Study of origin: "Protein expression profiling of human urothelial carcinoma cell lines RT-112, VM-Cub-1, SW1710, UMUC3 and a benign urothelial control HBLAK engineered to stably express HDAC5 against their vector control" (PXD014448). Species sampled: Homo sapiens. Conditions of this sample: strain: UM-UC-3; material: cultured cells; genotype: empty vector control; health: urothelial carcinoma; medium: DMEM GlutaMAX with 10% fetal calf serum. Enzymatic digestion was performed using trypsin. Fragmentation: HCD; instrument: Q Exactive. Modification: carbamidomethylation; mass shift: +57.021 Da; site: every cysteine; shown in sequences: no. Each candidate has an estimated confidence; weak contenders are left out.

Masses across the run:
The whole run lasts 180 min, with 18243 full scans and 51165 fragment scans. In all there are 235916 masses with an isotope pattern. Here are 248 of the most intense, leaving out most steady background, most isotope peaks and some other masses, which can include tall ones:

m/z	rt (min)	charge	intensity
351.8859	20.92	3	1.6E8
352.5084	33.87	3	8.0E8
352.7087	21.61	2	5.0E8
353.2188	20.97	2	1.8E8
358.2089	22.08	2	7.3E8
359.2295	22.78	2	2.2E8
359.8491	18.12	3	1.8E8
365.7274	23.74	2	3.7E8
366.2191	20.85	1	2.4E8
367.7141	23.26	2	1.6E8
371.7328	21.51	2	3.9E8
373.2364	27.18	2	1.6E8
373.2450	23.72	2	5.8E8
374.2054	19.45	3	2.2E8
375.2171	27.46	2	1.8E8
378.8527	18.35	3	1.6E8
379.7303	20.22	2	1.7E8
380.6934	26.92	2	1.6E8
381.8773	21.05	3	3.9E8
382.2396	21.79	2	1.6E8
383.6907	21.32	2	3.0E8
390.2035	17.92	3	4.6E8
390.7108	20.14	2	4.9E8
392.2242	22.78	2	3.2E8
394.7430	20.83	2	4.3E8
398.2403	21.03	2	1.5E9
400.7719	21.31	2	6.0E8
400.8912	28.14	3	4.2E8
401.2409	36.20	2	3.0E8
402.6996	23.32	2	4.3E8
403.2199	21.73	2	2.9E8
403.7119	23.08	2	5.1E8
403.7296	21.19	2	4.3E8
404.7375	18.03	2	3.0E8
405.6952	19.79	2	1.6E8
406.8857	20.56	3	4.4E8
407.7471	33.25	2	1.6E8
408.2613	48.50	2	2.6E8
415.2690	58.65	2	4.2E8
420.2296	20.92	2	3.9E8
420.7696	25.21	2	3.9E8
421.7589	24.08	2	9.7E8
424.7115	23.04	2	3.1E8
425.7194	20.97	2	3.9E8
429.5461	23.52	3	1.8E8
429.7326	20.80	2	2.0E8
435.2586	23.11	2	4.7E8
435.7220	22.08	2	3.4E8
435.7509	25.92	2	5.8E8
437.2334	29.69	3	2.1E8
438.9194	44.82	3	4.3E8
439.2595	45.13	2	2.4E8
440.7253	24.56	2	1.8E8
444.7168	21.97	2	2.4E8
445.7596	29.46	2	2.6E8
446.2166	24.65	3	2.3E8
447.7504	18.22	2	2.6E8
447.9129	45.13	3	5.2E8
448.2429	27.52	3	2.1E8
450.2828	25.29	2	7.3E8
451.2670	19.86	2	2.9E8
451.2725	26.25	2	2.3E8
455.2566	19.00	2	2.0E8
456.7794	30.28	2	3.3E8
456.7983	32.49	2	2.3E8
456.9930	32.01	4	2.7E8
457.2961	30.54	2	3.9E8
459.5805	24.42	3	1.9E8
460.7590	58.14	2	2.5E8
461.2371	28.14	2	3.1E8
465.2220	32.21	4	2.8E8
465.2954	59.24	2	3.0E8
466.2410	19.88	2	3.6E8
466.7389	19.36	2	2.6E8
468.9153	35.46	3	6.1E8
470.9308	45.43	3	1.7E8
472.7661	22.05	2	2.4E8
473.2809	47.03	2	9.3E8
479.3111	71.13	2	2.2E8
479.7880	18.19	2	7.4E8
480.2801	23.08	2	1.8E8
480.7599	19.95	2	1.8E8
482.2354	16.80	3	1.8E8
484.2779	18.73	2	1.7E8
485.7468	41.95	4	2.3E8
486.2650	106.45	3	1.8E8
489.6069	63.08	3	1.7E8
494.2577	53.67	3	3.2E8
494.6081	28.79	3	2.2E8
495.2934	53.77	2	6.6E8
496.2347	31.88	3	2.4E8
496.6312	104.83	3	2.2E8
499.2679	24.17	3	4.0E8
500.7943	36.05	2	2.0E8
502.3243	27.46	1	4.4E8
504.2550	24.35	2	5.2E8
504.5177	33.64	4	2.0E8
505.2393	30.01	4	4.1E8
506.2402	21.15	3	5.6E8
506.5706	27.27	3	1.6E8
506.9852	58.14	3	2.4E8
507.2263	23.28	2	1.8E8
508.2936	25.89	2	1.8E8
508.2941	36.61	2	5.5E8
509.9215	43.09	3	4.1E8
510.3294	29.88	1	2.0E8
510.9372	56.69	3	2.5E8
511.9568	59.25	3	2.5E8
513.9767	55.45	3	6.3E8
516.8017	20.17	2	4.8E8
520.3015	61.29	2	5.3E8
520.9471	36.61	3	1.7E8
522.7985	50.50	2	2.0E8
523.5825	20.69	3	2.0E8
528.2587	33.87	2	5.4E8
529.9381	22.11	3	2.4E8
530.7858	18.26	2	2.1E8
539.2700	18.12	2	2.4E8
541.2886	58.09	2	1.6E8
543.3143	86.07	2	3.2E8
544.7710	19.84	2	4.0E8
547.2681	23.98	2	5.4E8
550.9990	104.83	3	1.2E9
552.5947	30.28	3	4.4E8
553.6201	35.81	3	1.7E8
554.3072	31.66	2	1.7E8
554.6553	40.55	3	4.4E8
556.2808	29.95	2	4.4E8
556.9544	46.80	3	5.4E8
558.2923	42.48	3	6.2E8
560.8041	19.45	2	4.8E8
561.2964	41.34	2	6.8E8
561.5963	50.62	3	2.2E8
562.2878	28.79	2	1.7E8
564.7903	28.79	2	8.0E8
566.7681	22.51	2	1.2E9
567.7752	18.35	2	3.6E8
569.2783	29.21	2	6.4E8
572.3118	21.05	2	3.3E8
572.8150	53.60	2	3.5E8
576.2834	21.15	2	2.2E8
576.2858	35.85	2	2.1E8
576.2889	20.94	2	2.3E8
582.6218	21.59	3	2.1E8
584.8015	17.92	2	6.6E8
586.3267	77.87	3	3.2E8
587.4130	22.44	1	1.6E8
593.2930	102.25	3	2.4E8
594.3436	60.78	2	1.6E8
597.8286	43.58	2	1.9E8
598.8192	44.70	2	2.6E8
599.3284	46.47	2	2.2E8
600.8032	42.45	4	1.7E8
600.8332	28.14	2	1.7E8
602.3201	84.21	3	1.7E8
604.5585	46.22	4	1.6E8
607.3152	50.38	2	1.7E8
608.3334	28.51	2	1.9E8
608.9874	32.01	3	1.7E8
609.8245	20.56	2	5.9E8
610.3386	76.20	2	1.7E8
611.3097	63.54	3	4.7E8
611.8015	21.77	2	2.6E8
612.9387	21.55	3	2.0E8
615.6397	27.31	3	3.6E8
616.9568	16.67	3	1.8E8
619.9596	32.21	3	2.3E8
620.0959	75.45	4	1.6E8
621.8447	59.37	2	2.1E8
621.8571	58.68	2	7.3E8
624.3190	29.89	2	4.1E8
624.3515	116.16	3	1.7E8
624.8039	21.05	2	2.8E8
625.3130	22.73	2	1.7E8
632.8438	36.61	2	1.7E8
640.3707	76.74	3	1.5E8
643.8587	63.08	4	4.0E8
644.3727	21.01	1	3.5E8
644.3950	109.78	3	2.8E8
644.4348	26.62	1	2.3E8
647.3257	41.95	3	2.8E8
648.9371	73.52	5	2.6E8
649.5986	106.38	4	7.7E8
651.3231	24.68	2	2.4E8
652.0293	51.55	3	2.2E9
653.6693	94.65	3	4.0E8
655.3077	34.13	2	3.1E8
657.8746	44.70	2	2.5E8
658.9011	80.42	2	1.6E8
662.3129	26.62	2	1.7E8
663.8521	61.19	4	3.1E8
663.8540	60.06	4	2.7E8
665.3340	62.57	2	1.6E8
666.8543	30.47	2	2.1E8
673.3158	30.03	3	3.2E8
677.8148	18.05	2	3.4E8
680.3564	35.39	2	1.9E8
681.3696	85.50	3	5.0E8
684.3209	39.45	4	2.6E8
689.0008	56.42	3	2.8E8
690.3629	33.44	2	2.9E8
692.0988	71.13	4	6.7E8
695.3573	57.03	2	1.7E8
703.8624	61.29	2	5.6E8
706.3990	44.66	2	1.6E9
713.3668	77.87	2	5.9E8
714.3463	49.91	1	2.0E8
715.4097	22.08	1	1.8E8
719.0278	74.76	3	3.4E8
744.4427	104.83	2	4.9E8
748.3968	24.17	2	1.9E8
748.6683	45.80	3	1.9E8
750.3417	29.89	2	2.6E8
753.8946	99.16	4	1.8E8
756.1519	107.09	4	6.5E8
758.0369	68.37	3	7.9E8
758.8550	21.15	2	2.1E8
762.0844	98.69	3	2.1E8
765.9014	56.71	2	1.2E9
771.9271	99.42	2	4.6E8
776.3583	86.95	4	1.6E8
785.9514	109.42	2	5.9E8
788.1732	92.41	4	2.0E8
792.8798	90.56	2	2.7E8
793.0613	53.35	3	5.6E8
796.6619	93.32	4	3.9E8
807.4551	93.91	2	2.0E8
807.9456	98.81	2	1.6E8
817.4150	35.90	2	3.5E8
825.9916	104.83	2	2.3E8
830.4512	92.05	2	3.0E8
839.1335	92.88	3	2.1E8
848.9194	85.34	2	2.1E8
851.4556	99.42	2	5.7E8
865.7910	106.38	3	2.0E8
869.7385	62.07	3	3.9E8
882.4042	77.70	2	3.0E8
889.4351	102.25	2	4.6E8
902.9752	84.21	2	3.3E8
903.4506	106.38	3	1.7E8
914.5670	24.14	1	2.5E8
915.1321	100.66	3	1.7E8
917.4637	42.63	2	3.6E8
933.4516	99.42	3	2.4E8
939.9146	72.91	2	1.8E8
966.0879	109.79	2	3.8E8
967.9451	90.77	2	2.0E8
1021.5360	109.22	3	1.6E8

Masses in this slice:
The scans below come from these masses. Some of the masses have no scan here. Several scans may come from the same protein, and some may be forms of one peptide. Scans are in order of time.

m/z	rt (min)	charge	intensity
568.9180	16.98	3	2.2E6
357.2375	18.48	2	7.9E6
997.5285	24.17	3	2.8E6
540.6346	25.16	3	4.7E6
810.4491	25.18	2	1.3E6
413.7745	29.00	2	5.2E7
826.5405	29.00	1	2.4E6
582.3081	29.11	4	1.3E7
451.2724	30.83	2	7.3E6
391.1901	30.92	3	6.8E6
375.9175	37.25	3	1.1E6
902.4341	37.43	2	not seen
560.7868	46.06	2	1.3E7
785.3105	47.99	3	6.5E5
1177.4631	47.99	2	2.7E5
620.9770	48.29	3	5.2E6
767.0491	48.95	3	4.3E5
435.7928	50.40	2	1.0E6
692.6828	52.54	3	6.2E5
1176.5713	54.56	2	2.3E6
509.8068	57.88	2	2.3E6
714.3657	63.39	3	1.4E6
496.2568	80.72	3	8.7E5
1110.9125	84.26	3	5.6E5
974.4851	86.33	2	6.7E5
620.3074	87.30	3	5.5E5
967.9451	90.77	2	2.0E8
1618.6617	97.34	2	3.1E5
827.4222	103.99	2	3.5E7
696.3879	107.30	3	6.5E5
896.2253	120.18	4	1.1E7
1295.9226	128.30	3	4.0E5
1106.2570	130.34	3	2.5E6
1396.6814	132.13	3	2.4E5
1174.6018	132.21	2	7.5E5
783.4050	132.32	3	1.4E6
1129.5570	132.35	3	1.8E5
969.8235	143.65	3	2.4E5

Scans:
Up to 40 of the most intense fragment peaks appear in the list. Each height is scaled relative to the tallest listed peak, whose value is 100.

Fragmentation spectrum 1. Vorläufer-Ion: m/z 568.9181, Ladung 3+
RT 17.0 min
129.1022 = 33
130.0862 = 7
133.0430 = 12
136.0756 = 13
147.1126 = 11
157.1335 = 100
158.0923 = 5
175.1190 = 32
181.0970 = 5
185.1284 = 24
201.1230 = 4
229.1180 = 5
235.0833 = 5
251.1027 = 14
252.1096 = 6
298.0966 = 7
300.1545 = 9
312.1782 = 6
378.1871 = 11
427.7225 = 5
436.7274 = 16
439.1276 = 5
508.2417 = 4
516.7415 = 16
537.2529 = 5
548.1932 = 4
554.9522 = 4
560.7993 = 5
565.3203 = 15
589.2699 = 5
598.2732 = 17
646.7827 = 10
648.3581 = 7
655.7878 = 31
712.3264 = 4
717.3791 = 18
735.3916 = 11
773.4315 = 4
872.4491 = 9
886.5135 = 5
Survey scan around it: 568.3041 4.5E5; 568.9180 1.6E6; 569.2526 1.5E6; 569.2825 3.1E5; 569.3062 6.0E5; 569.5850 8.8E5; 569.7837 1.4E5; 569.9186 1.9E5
Proposed sequence: no reliable match

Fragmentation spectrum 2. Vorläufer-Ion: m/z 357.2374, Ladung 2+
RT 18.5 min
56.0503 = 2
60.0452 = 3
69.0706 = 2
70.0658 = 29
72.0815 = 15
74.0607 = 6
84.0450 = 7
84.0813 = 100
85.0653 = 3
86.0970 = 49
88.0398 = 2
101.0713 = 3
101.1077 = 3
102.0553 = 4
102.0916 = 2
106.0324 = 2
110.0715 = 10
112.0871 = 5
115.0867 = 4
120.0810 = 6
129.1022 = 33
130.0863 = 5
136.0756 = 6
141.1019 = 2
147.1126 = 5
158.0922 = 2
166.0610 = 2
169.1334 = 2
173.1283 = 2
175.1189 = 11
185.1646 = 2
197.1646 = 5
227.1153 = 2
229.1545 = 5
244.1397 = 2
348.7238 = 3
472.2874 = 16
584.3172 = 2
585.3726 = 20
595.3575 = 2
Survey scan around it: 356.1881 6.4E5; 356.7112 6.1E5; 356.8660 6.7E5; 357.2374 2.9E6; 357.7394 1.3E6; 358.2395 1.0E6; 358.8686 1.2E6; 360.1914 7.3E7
Proposed sequence: no reliable match

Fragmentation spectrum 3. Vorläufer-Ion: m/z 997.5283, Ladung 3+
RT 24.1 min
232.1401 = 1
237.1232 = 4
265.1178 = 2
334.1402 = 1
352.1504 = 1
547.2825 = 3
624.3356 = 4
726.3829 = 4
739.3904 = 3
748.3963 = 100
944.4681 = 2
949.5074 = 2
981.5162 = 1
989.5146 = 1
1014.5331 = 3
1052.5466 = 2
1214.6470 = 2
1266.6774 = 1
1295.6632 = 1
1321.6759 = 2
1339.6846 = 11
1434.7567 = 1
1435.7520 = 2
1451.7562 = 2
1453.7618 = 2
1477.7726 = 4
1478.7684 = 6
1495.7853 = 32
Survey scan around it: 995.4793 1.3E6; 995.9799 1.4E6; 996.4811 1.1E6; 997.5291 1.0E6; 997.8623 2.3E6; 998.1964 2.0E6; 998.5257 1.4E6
Proposed sequence: QNKPTGFALGSIEGRVAIHYINPPN(+0.98)PAK, very low, 35% or another sequence or form, medium, 65%
Ion assignments: 624.3356 (y6+), 1434.7567 (y13+), 1014.5331 (b10+), 1214.6470 (b12+)

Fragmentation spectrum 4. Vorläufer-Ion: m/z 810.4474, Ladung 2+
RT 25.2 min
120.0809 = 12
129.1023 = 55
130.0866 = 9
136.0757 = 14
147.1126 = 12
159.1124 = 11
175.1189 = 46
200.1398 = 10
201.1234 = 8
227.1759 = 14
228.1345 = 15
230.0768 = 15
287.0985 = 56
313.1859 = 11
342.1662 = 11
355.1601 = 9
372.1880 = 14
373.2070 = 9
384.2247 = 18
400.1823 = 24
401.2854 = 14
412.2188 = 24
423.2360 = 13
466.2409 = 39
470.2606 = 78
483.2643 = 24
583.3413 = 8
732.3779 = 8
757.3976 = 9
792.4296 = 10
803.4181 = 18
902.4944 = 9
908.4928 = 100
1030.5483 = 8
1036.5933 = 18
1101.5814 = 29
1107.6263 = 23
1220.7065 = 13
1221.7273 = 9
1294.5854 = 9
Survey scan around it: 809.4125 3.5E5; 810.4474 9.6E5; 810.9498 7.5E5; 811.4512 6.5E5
Proposed sequence: DNGLLAKPTHGDIIR, high, 99%
Ion assignments: 175.1189 (y1+), 401.2854 (y3+), 908.4928 (y8+), 1036.5933 (y9+), 1107.6263 (y10+), 1220.7065 (y11+), 230.0768 (b2+), 287.0985 (b3+), 400.1823 (b4+), 792.4296 (b8-NH3+), 372.1880 (a4+)

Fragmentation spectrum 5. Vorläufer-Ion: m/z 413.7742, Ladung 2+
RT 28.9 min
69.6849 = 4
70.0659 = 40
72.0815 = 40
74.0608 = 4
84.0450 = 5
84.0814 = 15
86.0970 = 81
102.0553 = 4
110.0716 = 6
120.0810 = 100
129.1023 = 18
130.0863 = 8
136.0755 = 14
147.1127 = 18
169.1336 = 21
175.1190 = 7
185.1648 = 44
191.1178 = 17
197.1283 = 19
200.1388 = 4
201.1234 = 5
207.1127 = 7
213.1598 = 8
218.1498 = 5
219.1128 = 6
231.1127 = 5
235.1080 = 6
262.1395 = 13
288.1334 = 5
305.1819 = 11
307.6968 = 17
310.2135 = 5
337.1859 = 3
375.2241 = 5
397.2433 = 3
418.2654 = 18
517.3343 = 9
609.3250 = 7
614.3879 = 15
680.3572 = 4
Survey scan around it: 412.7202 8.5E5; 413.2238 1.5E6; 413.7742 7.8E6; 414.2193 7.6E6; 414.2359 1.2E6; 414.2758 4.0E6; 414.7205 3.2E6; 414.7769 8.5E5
Proposed sequence: LVPVLSAK, high, 99%
Ion assignments: 147.1127 (y1+), 218.1498 (y2+), 305.1819 (y3+), 418.2654 (y4+), 517.3343 (y5+), 614.3879 (y6+), 307.6968 (y6++), 213.1598 (b2+), 310.2135 (b3+), 129.1023 (y1-H2O+), 130.0863 (y1-NH3+), 200.1388 (y2-H2O+), 201.1234 (y2-NH3+), 185.1648 (a2+), 169.1336 (int VP-CO), 197.1283 (int VP), 397.2433 (int PVLS), 70.0659 (immonium P), 72.0815 (immonium V), 84.0814 (immonium K-NH3), 86.0970 (immonium L/I)

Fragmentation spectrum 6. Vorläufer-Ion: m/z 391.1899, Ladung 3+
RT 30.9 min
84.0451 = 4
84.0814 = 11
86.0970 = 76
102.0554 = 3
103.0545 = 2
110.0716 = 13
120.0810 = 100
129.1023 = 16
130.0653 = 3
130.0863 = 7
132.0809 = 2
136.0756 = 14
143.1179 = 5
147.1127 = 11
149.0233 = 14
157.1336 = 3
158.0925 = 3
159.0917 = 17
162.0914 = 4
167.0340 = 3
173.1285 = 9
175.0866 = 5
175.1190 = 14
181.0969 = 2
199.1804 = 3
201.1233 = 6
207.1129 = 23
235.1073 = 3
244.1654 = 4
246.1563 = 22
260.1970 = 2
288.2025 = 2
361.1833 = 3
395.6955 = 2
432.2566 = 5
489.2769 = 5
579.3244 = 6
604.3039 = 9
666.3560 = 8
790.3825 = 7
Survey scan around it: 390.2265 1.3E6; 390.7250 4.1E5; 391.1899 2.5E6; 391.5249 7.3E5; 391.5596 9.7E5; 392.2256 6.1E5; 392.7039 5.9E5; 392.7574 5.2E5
Proposed sequence: FSFWDKDAR, high, 99%
Ion assignments: 175.1190 (y1+), 246.1563 (y2+), 361.1833 (y3+), 181.0969 (y3++), 489.2769 (y4+), 604.3039 (y5+), 790.3825 (y6+), 395.6955 (y6++), 235.1073 (b2+), 158.0925 (y1-NH3+), 207.1129 (a2+), 84.0814 (immonium K-NH3), 120.0810 (immonium F), 159.0917 (immonium W)

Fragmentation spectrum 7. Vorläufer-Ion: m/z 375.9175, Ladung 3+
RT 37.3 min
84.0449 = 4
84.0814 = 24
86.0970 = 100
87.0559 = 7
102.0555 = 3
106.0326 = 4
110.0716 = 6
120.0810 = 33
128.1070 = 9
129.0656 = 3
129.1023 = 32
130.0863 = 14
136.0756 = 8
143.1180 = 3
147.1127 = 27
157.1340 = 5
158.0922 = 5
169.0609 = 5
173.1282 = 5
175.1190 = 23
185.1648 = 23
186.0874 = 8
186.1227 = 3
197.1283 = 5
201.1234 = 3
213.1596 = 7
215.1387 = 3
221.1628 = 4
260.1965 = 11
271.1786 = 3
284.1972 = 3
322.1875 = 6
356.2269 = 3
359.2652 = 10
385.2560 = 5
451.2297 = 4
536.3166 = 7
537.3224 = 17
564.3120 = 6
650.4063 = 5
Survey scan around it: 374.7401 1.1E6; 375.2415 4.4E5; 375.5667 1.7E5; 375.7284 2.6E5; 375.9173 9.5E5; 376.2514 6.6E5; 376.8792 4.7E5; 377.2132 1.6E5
Proposed sequence: GKGLLNAIVIK, high, 99%
Ion assignments: 147.1127 (y1+), 260.1965 (y2+), 359.2652 (y3+), 186.1227 (b2+), 356.2269 (b4+), 129.1023 (y1-H2O+), 130.0863 (y1-NH3+), 284.1972 (int GLL), 84.0814 (immonium K-NH3), 86.0970 (immonium L/I), 87.0559 (immonium N)

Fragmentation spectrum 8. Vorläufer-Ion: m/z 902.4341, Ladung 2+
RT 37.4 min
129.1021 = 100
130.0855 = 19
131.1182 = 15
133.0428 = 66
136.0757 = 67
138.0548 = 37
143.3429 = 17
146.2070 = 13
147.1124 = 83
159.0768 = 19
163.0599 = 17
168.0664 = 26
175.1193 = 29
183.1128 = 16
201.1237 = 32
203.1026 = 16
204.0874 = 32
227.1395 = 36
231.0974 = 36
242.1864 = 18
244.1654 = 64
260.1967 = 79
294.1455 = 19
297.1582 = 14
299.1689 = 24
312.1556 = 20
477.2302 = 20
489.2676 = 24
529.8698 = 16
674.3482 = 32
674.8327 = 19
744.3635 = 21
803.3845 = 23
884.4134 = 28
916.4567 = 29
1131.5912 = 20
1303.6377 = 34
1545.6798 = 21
Proposed sequence: (+42.01)-ALCNGDSKLENAGGDLK, high, 99%
Ion assignments: 147.1124 (y1+), 260.1967 (y2+), 489.2676 (y5+), 674.3482 (y7+), 803.3845 (y8+), 916.4567 (y9+), 1131.5912 (y11+), 1303.6377 (y13+), 227.1395 (b2+), 129.1021 (y1-H2O+), 130.0855 (y1-NH3+), 242.1864 (y2-H2O+), 133.0428 (immonium C(cam))

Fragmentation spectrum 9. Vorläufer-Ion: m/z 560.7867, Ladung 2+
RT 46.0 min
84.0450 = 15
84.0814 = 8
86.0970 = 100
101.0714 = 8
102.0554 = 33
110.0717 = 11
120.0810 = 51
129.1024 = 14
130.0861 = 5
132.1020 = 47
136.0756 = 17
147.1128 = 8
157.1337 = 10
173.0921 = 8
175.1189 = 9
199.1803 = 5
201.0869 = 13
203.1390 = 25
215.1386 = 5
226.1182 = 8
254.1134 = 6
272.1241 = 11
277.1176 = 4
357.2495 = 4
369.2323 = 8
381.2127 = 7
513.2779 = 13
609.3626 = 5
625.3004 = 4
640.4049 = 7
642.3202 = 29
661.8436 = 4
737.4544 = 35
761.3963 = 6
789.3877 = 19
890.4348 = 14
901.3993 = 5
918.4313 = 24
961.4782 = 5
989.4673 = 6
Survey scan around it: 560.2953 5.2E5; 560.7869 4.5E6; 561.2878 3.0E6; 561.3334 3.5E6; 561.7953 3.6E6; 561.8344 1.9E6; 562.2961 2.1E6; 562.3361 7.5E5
Proposed sequence: QRIDEFEAL, high, 99%
Ion assignments: 132.1020 (y1+), 203.1390 (y2+), 513.2779 (b4+), 642.3202 (b5+), 789.3877 (b6+), 918.4313 (b7+), 989.4673 (b8+), 901.3993 (b7-NH3+), 101.0714 (a1+), 761.3963 (a6+), 890.4348 (a7+), 961.4782 (a8+), 277.1176 (int EF), 84.0450 (immonium E-H2O), 86.0970 (immonium L/I), 102.0554 (immonium E), 120.0810 (immonium F)
Likely interfering peptide: EAALPPVSPLK, charge 2, m/z 561.33; its peaks: 147.1128 (y1+), 201.0869 (b2+), 272.1241 (b3+), 357.2495 (y3+), 640.4049 (y6+), 737.4544 (y7+)

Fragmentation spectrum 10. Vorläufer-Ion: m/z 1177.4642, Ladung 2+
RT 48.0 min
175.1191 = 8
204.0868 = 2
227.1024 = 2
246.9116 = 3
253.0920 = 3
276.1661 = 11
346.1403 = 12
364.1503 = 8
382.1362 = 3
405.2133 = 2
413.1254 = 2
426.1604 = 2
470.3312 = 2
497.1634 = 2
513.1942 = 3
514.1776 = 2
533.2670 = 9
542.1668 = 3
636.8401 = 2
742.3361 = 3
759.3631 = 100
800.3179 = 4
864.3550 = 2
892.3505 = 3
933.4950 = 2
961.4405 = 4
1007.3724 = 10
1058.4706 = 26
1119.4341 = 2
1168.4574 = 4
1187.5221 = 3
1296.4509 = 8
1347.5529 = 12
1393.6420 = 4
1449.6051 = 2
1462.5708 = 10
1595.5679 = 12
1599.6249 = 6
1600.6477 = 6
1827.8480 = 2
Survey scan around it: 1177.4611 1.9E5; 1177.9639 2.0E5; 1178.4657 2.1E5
Proposed sequence: (+42.01)-ASYFDEHDCEPSDPEQETR, high, 99%
Ion assignments: 175.1191 (y1+), 276.1661 (y2+), 405.2133 (y3+), 533.2670 (y4+), 759.3631 (y6+), 961.4405 (y8+), 1058.4706 (y9+), 1187.5221 (y10+), 1347.5529 (y11+), 1462.5708 (y12+), 1599.6249 (y13+), 800.3179 (y13++), 364.1503 (b3+), 892.3505 (b7+), 1007.3724 (b8+), 1296.4509 (b10+), 1595.5679 (b13+), 742.3361 (y6-NH3+), 346.1403 (b3-H2O+), 864.3550 (a7+), 1168.4574 (precursor-H2O++), 227.1024 (int EP), 253.0920 (int HD), 382.1362 (int DEH), 413.1254 (int HDC), 497.1634 (int DEHD), 513.1942 (int SYFD), 542.1668 (int EHDC)

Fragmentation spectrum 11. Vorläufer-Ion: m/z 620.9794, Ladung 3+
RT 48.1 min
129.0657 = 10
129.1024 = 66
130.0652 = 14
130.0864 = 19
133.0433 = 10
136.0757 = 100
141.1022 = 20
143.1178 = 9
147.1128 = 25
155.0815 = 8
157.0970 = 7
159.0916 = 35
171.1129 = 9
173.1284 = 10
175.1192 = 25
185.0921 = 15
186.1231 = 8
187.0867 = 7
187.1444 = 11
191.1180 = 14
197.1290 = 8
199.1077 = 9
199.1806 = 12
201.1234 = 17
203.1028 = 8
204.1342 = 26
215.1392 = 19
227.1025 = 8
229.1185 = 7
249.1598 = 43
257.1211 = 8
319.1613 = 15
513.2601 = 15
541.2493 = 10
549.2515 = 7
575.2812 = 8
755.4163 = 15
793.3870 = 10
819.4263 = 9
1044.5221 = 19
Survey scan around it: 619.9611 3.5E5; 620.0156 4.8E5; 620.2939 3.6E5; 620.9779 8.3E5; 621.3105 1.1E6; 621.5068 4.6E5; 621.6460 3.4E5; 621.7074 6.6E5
Proposed sequence: LYGAQFHPEVGLTEN(+0.98)GK, fairly high, 85% or another sequence or form, very low, 15%
Ion assignments: 147.1128 (y1+), 204.1342 (y2+), 319.1613 (y3+), 549.2515 (y5+), 1044.5221 (y10+), 129.1024 (y1-H2O+), 130.0864 (y1-NH3+), 186.1231 (y2-H2O+), 249.1598 (a2+), 136.0757 (immonium Y)

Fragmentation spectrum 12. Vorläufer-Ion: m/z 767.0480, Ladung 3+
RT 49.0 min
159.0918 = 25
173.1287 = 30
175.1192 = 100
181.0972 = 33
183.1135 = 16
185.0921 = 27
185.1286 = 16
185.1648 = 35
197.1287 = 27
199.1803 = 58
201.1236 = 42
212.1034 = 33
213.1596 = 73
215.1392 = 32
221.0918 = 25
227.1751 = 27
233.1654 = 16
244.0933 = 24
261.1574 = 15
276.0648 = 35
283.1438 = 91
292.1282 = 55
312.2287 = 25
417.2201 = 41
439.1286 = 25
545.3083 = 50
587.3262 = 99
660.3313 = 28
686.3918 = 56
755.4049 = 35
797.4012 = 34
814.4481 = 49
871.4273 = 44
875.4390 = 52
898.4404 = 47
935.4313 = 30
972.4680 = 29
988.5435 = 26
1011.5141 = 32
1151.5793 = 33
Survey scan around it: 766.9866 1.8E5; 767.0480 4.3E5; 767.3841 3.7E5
Proposed sequence: LLGSSASSPGYQSSYQVGINQR, fairly high, 90%
Ion assignments: 175.1192 (y1+), 417.2201 (y3+), 587.3262 (y5+), 686.3918 (y6+), 814.4481 (y7+), 1151.5793 (y10+), 227.1751 (b2+), 199.1803 (a2+)

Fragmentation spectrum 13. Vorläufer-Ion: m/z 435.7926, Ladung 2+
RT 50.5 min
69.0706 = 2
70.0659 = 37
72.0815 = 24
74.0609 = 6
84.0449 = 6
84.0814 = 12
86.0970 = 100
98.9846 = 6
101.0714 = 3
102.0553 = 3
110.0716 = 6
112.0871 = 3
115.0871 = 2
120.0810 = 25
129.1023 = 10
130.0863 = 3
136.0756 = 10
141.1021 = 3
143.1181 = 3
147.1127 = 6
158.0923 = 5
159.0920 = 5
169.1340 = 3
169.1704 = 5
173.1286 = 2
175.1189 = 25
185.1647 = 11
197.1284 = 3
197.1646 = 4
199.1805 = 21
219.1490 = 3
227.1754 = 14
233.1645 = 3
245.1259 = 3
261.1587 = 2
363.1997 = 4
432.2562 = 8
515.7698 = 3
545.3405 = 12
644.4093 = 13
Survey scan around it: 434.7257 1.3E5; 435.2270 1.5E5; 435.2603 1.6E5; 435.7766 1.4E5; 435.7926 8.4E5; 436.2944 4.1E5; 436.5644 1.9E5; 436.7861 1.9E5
Proposed sequence: ILVIGLSR, high, 99%
Ion assignments: 175.1189 (y1+), 432.2562 (y4+), 545.3405 (y5+), 644.4093 (y6+), 227.1754 (b2+), 158.0923 (y1-NH3+), 245.1259 (y2-NH3+), 199.1805 (a2+), 72.0815 (immonium V), 86.0970 (immonium L/I), 112.0871 (immonium R-NH3)

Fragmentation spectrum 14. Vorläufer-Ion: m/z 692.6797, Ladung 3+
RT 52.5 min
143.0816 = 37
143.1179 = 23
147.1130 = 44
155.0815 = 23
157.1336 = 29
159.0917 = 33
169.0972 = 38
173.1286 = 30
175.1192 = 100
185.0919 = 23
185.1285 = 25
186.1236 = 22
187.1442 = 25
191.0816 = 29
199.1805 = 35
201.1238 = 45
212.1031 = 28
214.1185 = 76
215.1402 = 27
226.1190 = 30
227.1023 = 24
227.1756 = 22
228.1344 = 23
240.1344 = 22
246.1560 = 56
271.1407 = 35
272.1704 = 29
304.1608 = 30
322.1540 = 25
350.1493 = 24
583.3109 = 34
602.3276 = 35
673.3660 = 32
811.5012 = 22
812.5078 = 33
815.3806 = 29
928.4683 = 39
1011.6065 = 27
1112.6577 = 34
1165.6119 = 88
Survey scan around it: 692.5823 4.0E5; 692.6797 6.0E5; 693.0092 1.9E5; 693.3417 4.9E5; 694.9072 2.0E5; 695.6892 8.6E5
Proposed sequence: AAALGGPEDEPGAAEAHFLPR, fairly high, 90%
Ion assignments: 175.1192 (y1+), 272.1704 (y2+), 1165.6119 (y11+), 583.3109 (y11++), 143.0816 (b2+), 214.1185 (b3+), 186.1236 (a3+), 212.1031 (int GGP), 226.1190 (int PGA), 228.1344 (int LGG)

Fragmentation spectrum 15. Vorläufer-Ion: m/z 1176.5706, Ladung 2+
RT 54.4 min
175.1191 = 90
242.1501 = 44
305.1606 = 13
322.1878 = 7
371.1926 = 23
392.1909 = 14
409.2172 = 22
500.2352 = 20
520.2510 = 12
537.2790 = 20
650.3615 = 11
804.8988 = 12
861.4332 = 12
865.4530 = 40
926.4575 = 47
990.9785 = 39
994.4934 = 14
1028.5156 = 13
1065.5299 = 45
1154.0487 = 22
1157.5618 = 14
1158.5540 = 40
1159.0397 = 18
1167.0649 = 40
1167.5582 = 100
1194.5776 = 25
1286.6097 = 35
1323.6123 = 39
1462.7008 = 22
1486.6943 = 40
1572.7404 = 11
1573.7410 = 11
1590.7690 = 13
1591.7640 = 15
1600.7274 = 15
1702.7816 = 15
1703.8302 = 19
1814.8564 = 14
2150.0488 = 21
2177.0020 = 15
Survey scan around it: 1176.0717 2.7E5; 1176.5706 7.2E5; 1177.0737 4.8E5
Proposed sequence: unassigned

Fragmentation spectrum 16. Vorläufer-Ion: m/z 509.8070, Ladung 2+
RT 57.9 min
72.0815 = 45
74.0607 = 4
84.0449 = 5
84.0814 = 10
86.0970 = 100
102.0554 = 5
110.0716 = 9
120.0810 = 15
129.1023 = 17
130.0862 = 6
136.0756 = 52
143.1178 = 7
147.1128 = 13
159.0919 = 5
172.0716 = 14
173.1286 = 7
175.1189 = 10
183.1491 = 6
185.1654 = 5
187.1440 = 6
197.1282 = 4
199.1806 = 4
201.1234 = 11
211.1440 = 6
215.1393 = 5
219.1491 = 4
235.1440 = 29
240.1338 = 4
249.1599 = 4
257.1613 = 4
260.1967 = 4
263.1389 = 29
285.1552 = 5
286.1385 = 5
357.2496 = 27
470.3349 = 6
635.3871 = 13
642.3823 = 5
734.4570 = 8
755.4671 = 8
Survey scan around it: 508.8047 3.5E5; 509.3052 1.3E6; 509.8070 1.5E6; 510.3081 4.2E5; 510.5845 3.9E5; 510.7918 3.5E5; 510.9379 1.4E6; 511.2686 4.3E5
Proposed sequence: GNIVFVTLR, medium, 75% or another sequence or form, very low, 25%
Ion assignments: 175.1189 (y1+), 635.3871 (y5+), 734.4570 (y6+), 172.0716 (b2+), 285.1552 (b3+), 257.1613 (a3+), 173.1286 (int VT-CO), 187.1440 (int TL-CO), 197.1282 (int TL-H2O), 201.1234 (int VT), 215.1393 (int TL), 72.0815 (immonium V), 74.0607 (immonium T), 86.0970 (immonium L/I), 120.0810 (immonium F)

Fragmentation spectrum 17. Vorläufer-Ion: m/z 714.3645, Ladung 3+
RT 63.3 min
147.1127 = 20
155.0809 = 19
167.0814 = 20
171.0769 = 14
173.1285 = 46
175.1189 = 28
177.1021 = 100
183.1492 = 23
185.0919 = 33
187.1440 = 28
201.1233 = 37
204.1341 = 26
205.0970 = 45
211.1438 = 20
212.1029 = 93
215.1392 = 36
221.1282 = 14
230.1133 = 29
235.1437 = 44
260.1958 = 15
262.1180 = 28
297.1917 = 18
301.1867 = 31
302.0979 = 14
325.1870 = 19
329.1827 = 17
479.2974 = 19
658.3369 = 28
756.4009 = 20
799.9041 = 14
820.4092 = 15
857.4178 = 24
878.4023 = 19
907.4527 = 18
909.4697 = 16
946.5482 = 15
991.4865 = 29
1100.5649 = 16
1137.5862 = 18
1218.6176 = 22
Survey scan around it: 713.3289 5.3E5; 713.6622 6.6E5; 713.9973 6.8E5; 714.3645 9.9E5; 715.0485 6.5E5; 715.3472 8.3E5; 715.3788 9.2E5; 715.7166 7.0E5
Proposed sequence: GTAVVN(+0.98)GEFKDLSLDDFKGK, fairly high, 90%
Ion assignments: 147.1127 (y1+), 204.1341 (y2+), 479.2974 (y4+), 909.4697 (y8+), 1137.5862 (y10+), 799.9041 (y14++), 857.4178 (y15++), 230.1133 (b3+), 329.1827 (b4+), 212.1029 (b3-H2O+), 301.1867 (a4+), 302.0979 (int N(+0.98)GE)

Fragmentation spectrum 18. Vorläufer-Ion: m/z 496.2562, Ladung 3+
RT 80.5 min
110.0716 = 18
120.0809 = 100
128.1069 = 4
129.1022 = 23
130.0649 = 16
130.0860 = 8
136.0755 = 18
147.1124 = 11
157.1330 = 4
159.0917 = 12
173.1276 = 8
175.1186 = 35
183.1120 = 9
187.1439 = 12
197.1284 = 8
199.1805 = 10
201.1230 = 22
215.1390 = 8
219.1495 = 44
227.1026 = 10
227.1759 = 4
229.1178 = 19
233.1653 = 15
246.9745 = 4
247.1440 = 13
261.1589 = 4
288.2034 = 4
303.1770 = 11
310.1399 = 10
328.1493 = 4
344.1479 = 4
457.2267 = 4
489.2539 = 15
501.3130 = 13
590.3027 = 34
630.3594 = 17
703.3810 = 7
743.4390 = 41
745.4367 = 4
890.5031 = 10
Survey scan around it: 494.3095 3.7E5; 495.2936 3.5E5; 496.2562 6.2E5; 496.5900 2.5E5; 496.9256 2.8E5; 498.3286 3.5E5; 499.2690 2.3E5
Proposed sequence: LDIDPETITWQR, high, 99%
Ion assignments: 175.1186 (y1+), 303.1770 (y2+), 489.2539 (y3+), 590.3027 (y4+), 703.3810 (y5+), 229.1178 (b2+), 457.2267 (b4+), 201.1230 (a2+), 310.1399 (int PET-H2O), 328.1493 (int PET), 159.0917 (immonium W)

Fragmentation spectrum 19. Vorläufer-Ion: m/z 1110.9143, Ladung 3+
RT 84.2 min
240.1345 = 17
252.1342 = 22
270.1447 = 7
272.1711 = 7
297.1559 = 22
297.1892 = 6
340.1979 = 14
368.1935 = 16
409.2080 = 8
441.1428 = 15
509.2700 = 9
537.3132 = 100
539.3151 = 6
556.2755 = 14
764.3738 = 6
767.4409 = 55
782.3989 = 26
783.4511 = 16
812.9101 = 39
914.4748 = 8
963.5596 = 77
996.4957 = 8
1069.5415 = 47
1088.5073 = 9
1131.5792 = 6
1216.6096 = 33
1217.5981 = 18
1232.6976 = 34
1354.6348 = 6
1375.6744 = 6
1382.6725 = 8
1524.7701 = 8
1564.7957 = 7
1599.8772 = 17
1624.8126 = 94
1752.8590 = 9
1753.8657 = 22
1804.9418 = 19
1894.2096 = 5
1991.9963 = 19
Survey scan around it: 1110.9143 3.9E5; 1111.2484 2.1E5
Proposed sequence: none found

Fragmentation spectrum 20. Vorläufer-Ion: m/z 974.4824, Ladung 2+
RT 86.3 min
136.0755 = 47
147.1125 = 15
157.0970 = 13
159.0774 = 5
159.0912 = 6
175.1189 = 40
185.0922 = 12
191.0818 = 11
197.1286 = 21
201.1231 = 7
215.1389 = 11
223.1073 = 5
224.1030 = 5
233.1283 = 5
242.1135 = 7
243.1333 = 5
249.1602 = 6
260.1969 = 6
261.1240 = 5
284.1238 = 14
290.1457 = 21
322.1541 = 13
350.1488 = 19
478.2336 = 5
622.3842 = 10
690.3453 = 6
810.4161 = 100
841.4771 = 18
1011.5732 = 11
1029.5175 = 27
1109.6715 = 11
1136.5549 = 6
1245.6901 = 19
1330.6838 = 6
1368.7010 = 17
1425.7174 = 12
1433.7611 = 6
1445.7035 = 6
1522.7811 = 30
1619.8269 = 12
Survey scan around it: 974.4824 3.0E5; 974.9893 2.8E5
Proposed sequence: SPGSPPGPELPIETALDDR, fairly high, 90%
Ion assignments: 175.1189 (y1+), 290.1457 (y2+), 690.3453 (y6+), 1029.5175 (y9+), 1368.7010 (y12+), 1425.7174 (y13+), 1522.7811 (y14+), 1619.8269 (y15+), 810.4161 (y15++), 185.0922 (b2+), 242.1135 (b3+), 224.1030 (b3-H2O+), 157.0970 (a2+), 215.1389 (int EL-CO), 243.1333 (int EL), 284.1238 (int GPE)

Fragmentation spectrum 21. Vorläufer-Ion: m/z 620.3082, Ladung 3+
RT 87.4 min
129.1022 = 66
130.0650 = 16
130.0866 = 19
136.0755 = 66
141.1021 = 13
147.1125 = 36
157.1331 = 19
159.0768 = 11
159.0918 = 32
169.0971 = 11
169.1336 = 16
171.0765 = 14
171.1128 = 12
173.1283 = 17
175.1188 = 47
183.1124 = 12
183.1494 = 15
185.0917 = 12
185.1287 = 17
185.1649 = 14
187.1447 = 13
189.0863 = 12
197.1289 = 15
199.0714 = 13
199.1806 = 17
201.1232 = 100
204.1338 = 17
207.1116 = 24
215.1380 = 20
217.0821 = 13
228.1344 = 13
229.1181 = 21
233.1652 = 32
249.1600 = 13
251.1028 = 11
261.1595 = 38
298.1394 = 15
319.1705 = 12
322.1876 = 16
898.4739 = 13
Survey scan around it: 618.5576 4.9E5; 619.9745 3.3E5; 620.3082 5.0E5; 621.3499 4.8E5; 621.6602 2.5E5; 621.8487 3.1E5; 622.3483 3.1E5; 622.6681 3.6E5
Proposed sequence: MLTLNNDQVFPMNPPK, very low, 30% or another sequence or form, medium, 70%
Ion assignments: 147.1125 (y1+), 171.1128 (y3++), 228.1344 (y4++), 129.1022 (y1-H2O+), 130.0866 (y1-NH3+)

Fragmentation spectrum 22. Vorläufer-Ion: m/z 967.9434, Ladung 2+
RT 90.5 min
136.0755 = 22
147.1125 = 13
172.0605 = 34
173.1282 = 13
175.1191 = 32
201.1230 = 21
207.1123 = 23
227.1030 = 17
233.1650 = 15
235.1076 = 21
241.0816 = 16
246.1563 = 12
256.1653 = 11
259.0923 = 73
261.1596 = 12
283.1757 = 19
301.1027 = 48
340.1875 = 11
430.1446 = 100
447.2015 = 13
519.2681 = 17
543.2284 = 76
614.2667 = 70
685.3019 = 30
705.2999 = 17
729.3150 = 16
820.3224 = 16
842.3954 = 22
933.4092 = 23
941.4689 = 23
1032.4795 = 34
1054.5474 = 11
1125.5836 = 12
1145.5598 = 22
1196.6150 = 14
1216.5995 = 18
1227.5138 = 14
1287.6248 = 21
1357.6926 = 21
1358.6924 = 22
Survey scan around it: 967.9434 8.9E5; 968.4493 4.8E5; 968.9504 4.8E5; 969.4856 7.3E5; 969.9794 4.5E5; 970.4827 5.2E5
Proposed sequence: none found

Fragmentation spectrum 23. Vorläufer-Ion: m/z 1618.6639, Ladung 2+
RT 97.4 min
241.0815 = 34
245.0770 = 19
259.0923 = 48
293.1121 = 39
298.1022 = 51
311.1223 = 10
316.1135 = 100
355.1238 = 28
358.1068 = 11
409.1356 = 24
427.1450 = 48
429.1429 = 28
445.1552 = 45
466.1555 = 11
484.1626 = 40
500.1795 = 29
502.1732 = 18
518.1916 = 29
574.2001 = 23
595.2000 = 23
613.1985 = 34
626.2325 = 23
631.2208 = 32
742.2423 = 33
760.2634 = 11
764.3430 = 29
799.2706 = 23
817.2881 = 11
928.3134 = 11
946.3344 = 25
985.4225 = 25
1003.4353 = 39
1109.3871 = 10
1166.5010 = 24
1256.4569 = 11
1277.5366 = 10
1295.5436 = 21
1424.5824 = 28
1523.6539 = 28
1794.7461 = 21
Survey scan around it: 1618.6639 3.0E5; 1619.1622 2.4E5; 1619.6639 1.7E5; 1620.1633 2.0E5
Proposed sequence: EDMAALEKDYEEVGVDSVEGEGEEEGEEY, fairly high, 90%
Ion assignments: 311.1223 (y2+), 626.2325 (y5+), 1256.4569 (y11+), 245.0770 (b2+), 518.1916 (b5+), 1003.4353 (b9+), 1166.5010 (b10+), 1295.5436 (b11+), 1424.5824 (b12+), 1523.6539 (b13+), 1794.7461 (b16+), 293.1121 (y2-H2O+), 1109.3871 (y10-H2O+), 358.1068 (b3-H2O+), 429.1429 (b4-H2O+), 500.1795 (b5-H2O+), 985.4225 (b9-H2O+), 1277.5366 (b11-H2O+), 298.1022 (int EGE-H2O), 316.1135 (int EGE), 445.1552 (int EGEE)

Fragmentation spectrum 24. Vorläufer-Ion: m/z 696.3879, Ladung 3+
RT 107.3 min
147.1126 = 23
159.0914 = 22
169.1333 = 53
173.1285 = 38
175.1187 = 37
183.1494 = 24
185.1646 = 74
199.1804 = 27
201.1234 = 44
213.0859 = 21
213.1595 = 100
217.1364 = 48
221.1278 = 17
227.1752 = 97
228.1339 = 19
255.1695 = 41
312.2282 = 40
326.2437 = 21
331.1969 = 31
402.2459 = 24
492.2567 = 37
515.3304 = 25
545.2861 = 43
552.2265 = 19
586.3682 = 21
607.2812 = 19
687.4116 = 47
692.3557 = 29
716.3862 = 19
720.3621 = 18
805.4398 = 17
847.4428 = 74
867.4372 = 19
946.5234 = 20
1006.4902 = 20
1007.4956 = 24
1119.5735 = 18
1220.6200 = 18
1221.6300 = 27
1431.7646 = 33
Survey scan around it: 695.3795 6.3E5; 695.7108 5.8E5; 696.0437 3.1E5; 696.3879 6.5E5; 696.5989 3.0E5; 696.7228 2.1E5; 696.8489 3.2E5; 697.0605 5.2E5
Proposed sequence: VLVLLSGGVDSTVCTALLNR, fairly high, 90%
Ion assignments: 175.1187 (y1+), 402.2459 (y3+), 515.3304 (y4+), 586.3682 (y5+), 687.4116 (y6+), 847.4428 (y7+), 213.1595 (b2+), 312.2282 (b3+), 185.1646 (a2+), 326.2437 (int LVL)

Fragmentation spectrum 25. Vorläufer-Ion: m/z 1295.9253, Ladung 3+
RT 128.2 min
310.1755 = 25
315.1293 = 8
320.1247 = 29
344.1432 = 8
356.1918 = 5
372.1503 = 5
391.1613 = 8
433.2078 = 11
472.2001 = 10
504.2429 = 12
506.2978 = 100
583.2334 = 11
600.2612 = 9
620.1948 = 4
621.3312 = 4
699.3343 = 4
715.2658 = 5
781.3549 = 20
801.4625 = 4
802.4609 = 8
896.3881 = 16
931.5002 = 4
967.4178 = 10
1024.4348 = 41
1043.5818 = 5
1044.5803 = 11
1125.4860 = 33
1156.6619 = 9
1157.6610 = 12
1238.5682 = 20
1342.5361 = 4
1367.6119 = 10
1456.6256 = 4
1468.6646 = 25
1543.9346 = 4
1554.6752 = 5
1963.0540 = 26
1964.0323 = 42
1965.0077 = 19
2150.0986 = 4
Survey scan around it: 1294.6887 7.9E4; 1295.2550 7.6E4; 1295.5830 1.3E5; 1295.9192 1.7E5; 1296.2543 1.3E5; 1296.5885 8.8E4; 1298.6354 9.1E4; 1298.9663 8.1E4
Proposed sequence: DGFIASQGDGSCFIVQQDLDYVTELTGADCDPVYK selected as M+2, fairly high, 85% or another sequence or form, very low, 15%
Ion assignments: 310.1755 (y2+), 506.2978 (y4+), 621.3312 (y5+), 781.3549 (y6+), 896.3881 (y7+), 967.4178 (y8+), 1024.4348 (y9+), 1125.4860 (y10+), 1238.5682 (y11+), 1367.6119 (y12+), 1468.6646 (y13+), 320.1247 (b3+), 433.2078 (b4+), 504.2429 (b5+), 1342.5361 (b13+), 1554.6752 (b15+), 344.1432 (int DLD), 356.1918 (int VQQ), 372.1503 (int QQD), 472.2001 (int QDLD)

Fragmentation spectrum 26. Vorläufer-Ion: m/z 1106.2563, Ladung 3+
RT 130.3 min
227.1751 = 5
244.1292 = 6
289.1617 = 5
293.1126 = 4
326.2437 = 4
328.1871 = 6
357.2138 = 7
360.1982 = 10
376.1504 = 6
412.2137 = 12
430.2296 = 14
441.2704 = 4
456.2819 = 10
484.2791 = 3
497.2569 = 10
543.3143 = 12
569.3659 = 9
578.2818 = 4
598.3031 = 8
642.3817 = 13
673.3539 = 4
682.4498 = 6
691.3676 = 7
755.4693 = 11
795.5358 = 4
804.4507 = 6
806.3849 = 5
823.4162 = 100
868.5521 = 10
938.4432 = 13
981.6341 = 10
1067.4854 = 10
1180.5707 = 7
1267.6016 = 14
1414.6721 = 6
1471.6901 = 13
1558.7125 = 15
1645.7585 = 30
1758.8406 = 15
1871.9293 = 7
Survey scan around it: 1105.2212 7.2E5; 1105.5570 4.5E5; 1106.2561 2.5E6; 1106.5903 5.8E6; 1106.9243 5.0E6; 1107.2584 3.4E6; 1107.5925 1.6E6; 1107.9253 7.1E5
Proposed sequence: SVKDLVILLYETALLSSGFSLEDPQTHANR, high, 99%
Ion assignments: 289.1617 (y2+), 360.1982 (y3+), 497.2569 (y4+), 598.3031 (y5+), 823.4162 (y7+), 412.2137 (y7++), 938.4432 (y8+), 1067.4854 (y9+), 1180.5707 (y10+), 1267.6016 (y11+), 1414.6721 (y12+), 1471.6901 (y13+), 1558.7125 (y14+), 1645.7585 (y15+), 1758.8406 (y16+), 1871.9293 (y17+), 430.2296 (b4+), 543.3143 (b5+), 642.3817 (b6+), 755.4693 (b7+), 868.5521 (b8+), 981.6341 (b9+), 806.3849 (y7-NH3+), 227.1751 (int IL), 244.1292 (int KD), 293.1126 (int YE), 326.2437 (int LVI), 328.1871 (int DLV), 357.2138 (int KDL), 441.2704 (int DLVI), 456.2819 (int VKDL)

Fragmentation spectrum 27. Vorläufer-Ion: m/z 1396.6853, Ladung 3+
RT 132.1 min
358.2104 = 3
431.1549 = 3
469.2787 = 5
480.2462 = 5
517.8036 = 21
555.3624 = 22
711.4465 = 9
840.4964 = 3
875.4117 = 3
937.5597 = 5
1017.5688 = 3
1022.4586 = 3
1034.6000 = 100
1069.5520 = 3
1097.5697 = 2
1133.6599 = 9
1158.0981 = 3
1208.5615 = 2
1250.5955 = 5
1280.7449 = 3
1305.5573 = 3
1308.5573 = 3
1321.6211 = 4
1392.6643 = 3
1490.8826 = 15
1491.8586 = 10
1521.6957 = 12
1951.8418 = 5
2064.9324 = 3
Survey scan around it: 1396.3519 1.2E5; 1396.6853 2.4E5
Proposed sequence: YQALFHDFIDAAEWEDIINECDPLFVPPEGVPLGLR selected as M+2, medium, 80% or YQALFHDFIDAAEWEDIIN(+0.98)ECDPLFVPPEGVPLGLR selected as M+1, very low, 5%
The 1 Da shift has two readings: isotope or deamidation.
Ion assignments (best match): 555.3624 (y5+), 711.4465 (y7+), 840.4964 (y8+), 937.5597 (y9+), 469.2787 (y9++), 1034.6000 (y10+), 517.8036 (y10++), 1133.6599 (y11+), 1280.7449 (y12+), 1490.8826 (y14+), 875.4117 (b7+), 1022.4586 (b8+), 1250.5955 (b10+), 1321.6211 (b11+), 1392.6643 (b12+), 1521.6957 (b13+), 1951.8418 (b16+), 2064.9324 (b17+), 1017.5688 (y10-NH3+), 358.2104 (int PLF), 431.1549 (int WED), 480.2462 (int PPEGV)

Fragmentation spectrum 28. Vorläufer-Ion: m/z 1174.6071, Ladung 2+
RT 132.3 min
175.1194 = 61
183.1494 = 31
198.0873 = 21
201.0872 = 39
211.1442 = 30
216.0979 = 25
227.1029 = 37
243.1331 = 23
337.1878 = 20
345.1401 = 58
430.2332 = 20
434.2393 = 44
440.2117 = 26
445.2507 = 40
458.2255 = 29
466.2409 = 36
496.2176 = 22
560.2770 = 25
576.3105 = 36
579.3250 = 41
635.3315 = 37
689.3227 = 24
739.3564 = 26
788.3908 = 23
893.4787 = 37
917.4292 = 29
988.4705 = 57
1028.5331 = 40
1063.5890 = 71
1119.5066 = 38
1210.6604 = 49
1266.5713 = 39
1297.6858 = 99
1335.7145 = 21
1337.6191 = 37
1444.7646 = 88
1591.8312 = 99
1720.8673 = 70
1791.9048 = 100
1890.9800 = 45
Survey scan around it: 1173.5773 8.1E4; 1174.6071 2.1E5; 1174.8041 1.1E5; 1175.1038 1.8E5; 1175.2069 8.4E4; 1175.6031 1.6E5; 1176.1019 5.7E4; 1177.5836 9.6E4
Proposed sequence: GSAEIVAEFFSFGINSILYQR, high, 99%
Ion assignments: 175.1194 (y1+), 466.2409 (y3+), 579.3250 (y4+), 893.4787 (y7+), 1063.5890 (y9+), 1210.6604 (y10+), 1297.6858 (y11+), 1444.7646 (y12+), 1591.8312 (y13+), 1720.8673 (y14+), 1791.9048 (y15+), 1890.9800 (y16+), 216.0979 (b3+), 345.1401 (b4+), 458.2255 (b5+), 198.0873 (b3-H2O+), 440.2117 (b5-H2O+), 739.3564 (b8-H2O+), 430.2332 (a5+), 201.0872 (int AE), 243.1331 (int EI)

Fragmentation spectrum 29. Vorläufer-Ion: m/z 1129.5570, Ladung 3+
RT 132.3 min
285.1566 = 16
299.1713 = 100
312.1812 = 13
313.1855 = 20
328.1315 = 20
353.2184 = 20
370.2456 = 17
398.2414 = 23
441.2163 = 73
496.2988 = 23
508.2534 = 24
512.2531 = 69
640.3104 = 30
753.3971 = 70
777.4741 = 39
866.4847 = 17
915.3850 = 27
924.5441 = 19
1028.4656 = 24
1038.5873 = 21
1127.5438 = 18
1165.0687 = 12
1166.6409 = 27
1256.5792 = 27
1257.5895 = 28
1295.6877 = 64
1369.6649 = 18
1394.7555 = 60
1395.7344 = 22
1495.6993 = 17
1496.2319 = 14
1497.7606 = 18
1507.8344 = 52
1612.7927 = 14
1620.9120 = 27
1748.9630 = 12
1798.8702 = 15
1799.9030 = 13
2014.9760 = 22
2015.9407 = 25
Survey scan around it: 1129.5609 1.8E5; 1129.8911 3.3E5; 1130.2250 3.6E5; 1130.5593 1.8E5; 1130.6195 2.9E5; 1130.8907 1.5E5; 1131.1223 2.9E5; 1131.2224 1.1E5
Proposed sequence: LNAVVNDFWAEISESVDKIEVLYEDEGFR, fairly high, 90%
Ion assignments: 508.2534 (y4+), 915.3850 (y7+), 1028.4656 (y8+), 1127.5438 (y9+), 1256.5792 (y10+), 1369.6649 (y11+), 1497.7606 (y12+), 1612.7927 (y13+), 1798.8702 (y15+), 2014.9760 (y17+), 1257.5895 (y21++), 299.1713 (b3+), 398.2414 (b4+), 1495.6993 (b26-H2O++), 1496.2319 (b26-NH3++), 370.2456 (a4+), 285.1566 (int NAV), 313.1855 (int VVN)

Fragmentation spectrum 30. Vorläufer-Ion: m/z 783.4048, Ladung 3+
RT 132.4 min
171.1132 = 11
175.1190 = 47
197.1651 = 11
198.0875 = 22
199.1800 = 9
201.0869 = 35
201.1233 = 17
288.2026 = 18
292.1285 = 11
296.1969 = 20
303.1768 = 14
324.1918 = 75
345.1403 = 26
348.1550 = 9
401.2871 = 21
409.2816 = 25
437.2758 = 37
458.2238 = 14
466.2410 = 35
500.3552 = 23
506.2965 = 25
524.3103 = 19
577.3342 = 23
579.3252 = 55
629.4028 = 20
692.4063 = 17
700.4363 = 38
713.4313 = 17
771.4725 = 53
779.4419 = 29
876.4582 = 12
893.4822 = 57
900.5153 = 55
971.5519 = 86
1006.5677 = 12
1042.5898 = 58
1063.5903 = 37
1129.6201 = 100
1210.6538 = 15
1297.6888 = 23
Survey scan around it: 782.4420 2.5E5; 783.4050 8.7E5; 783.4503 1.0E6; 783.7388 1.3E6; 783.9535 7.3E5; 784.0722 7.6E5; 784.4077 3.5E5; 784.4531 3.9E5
Same neutral mass as scan 28, in a different charge state and at about the same time. Shared peaks include that scan's b5+, y1+, y3+, y4+, y7+, y9+, y10+ and y11+.
Proposed sequence: GSAEIVAEFFSFGINSILYQR, high, 99%
Ion assignments: 175.1190 (y1+), 303.1768 (y2+), 466.2410 (y3+), 579.3252 (y4+), 692.4063 (y5+), 779.4419 (y6+), 893.4822 (y7+), 1006.5677 (y8+), 1063.5903 (y9+), 1210.6538 (y10+), 1297.6888 (y11+), 345.1403 (b4+), 458.2238 (b5+), 876.4582 (y7-NH3+), 198.0875 (b3-H2O+), 292.1285 (int SFG), 348.1550 (int AEF)

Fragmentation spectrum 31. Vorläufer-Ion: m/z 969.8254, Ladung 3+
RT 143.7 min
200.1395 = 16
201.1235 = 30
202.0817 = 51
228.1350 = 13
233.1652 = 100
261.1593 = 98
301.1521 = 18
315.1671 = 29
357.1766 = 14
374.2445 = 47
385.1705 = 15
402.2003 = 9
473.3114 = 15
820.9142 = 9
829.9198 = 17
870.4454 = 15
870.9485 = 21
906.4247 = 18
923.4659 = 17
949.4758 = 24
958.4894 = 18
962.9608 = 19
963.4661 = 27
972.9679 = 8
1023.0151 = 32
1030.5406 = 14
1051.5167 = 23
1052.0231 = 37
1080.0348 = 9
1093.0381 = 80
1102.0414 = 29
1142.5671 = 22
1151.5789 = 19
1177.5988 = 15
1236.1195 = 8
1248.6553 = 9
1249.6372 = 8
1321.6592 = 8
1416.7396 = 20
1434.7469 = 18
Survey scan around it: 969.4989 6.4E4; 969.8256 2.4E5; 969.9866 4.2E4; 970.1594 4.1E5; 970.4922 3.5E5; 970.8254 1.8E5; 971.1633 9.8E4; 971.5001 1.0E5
Proposed sequence: FIIVSAFDHFASVHSVSAEGTVVSNLSS, fairly high, 90%
Ion assignments: 1249.6372 (y13+), 261.1593 (b2+), 374.2445 (b3+), 473.3114 (b4+), 1030.5406 (b9+), 1177.5988 (b10+), 1248.6553 (b11+), 1434.7469 (b13+), 829.9198 (b15++), 958.4894 (b18++), 1023.0151 (b19++), 1051.5167 (b20++), 1102.0414 (b21++), 1151.5789 (b22++), 402.2003 (y4-H2O+), 1416.7396 (b13-H2O+), 820.9142 (b15-H2O++), 870.4454 (b16-H2O++), 949.4758 (b18-H2O++), 1093.0381 (b21-H2O++), 1142.5671 (b22-H2O++), 233.1652 (a2+), 200.1395 (int NL-CO), 201.1235 (int TV), 202.0817 (int SN), 228.1350 (int NL), 301.1521 (int VSN), 315.1671 (int SNL), 870.9485 (b16-H2O++ M+1), 1052.0231 (b20++ M+1)

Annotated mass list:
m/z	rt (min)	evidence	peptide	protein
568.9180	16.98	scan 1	no label	-
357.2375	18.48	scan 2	no label	-
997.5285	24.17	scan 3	QNKPTGFALGSIEGRVAIHYINPPN(+0.98)PAK (only a guess)	RAE1, if the peptide is right
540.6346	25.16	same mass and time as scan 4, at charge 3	DNGLLAKPTHGDIIR	OAT
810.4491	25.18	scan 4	DNGLLAKPTHGDIIR	OAT
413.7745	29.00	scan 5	LVPVLSAK	TALDO1
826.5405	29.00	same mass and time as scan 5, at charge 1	LVPVLSAK	TALDO1
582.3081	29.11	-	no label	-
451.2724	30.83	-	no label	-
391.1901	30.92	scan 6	FSFWDKDAR	RAE1
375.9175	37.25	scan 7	GKGLLNAIVIK	OAT
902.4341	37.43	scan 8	(+42.01)-ALCNGDSKLENAGGDLK	GMPS
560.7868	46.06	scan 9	QRIDEFEAL	EZR
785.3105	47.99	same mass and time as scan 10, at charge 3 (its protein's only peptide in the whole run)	(+42.01)-ASYFDEHDCEPSDPEQETR	RNF181 (rests on one peptide)
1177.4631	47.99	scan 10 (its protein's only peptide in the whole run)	(+42.01)-ASYFDEHDCEPSDPEQETR	RNF181 (rests on one peptide)
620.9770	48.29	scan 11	LYGAQFHPEVGLTEN(+0.98)GK	GMPS
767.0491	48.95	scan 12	LLGSSASSPGYQSSYQVGINQR	CTTNBP2NL
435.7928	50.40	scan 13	ILVIGLSR	INTS1
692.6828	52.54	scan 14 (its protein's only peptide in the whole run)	AAALGGPEDEPGAAEAHFLPR	MSL1 (rests on one peptide)
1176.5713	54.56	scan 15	no label	-
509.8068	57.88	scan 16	GNIVFVTLR (uncertain)	WDR3, if the peptide is right
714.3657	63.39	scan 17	GTAVVN(+0.98)GEFKDLSLDDFKGK	PRDX3
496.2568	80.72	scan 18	LDIDPETITWQR	MTHFD1
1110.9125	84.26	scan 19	no label	-
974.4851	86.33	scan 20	SPGSPPGPELPIETALDDR	PARD3
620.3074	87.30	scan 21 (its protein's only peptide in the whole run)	MLTLNNDQVFPMNPPK (only a guess)	MYH13, if the peptide is right (rests on one peptide)
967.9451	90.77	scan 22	no label	-
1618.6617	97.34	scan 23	EDMAALEKDYEEVGVDSVEGEGEEEGEEY	TUBA1B (or a close relative)
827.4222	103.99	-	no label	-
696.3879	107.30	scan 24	VLVLLSGGVDSTVCTALLNR	GMPS
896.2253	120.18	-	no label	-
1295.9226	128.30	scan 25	DGFIASQGDGSCFIVQQDLDYVTELTGADCDPVYK selected as M+2	PAAF1
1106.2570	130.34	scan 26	SVKDLVILLYETALLSSGFSLEDPQTHANR	HSP90AA1
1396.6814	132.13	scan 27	YQALFHDFIDAAEWEDIINECDPLFVPPEGVPLGLR selected as M+2 (uncertain)	VCPIP1
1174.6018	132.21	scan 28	GSAEIVAEFFSFGINSILYQR	MAD2L1
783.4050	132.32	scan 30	GSAEIVAEFFSFGINSILYQR	MAD2L1
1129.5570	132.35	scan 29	LNAVVNDFWAEISESVDKIEVLYEDEGFR	PSMD1
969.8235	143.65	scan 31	FIIVSAFDHFASVHSVSAEGTVVSNLSS	IFT25

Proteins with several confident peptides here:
- Scans 4 and 7: 2 peptides of Ornithine aminotransferase, mitochondrial (OAT, P04181). These scans cover residues 373-383 and 399-413 of its 439 residues.
- Scans 8, 11 and 24: 3 peptides of GMP synthase [glutamine-hydrolyzing] (GMPS, P49915). These scans cover residues 2-18, 184-200 and 239-258 of its 693 residues.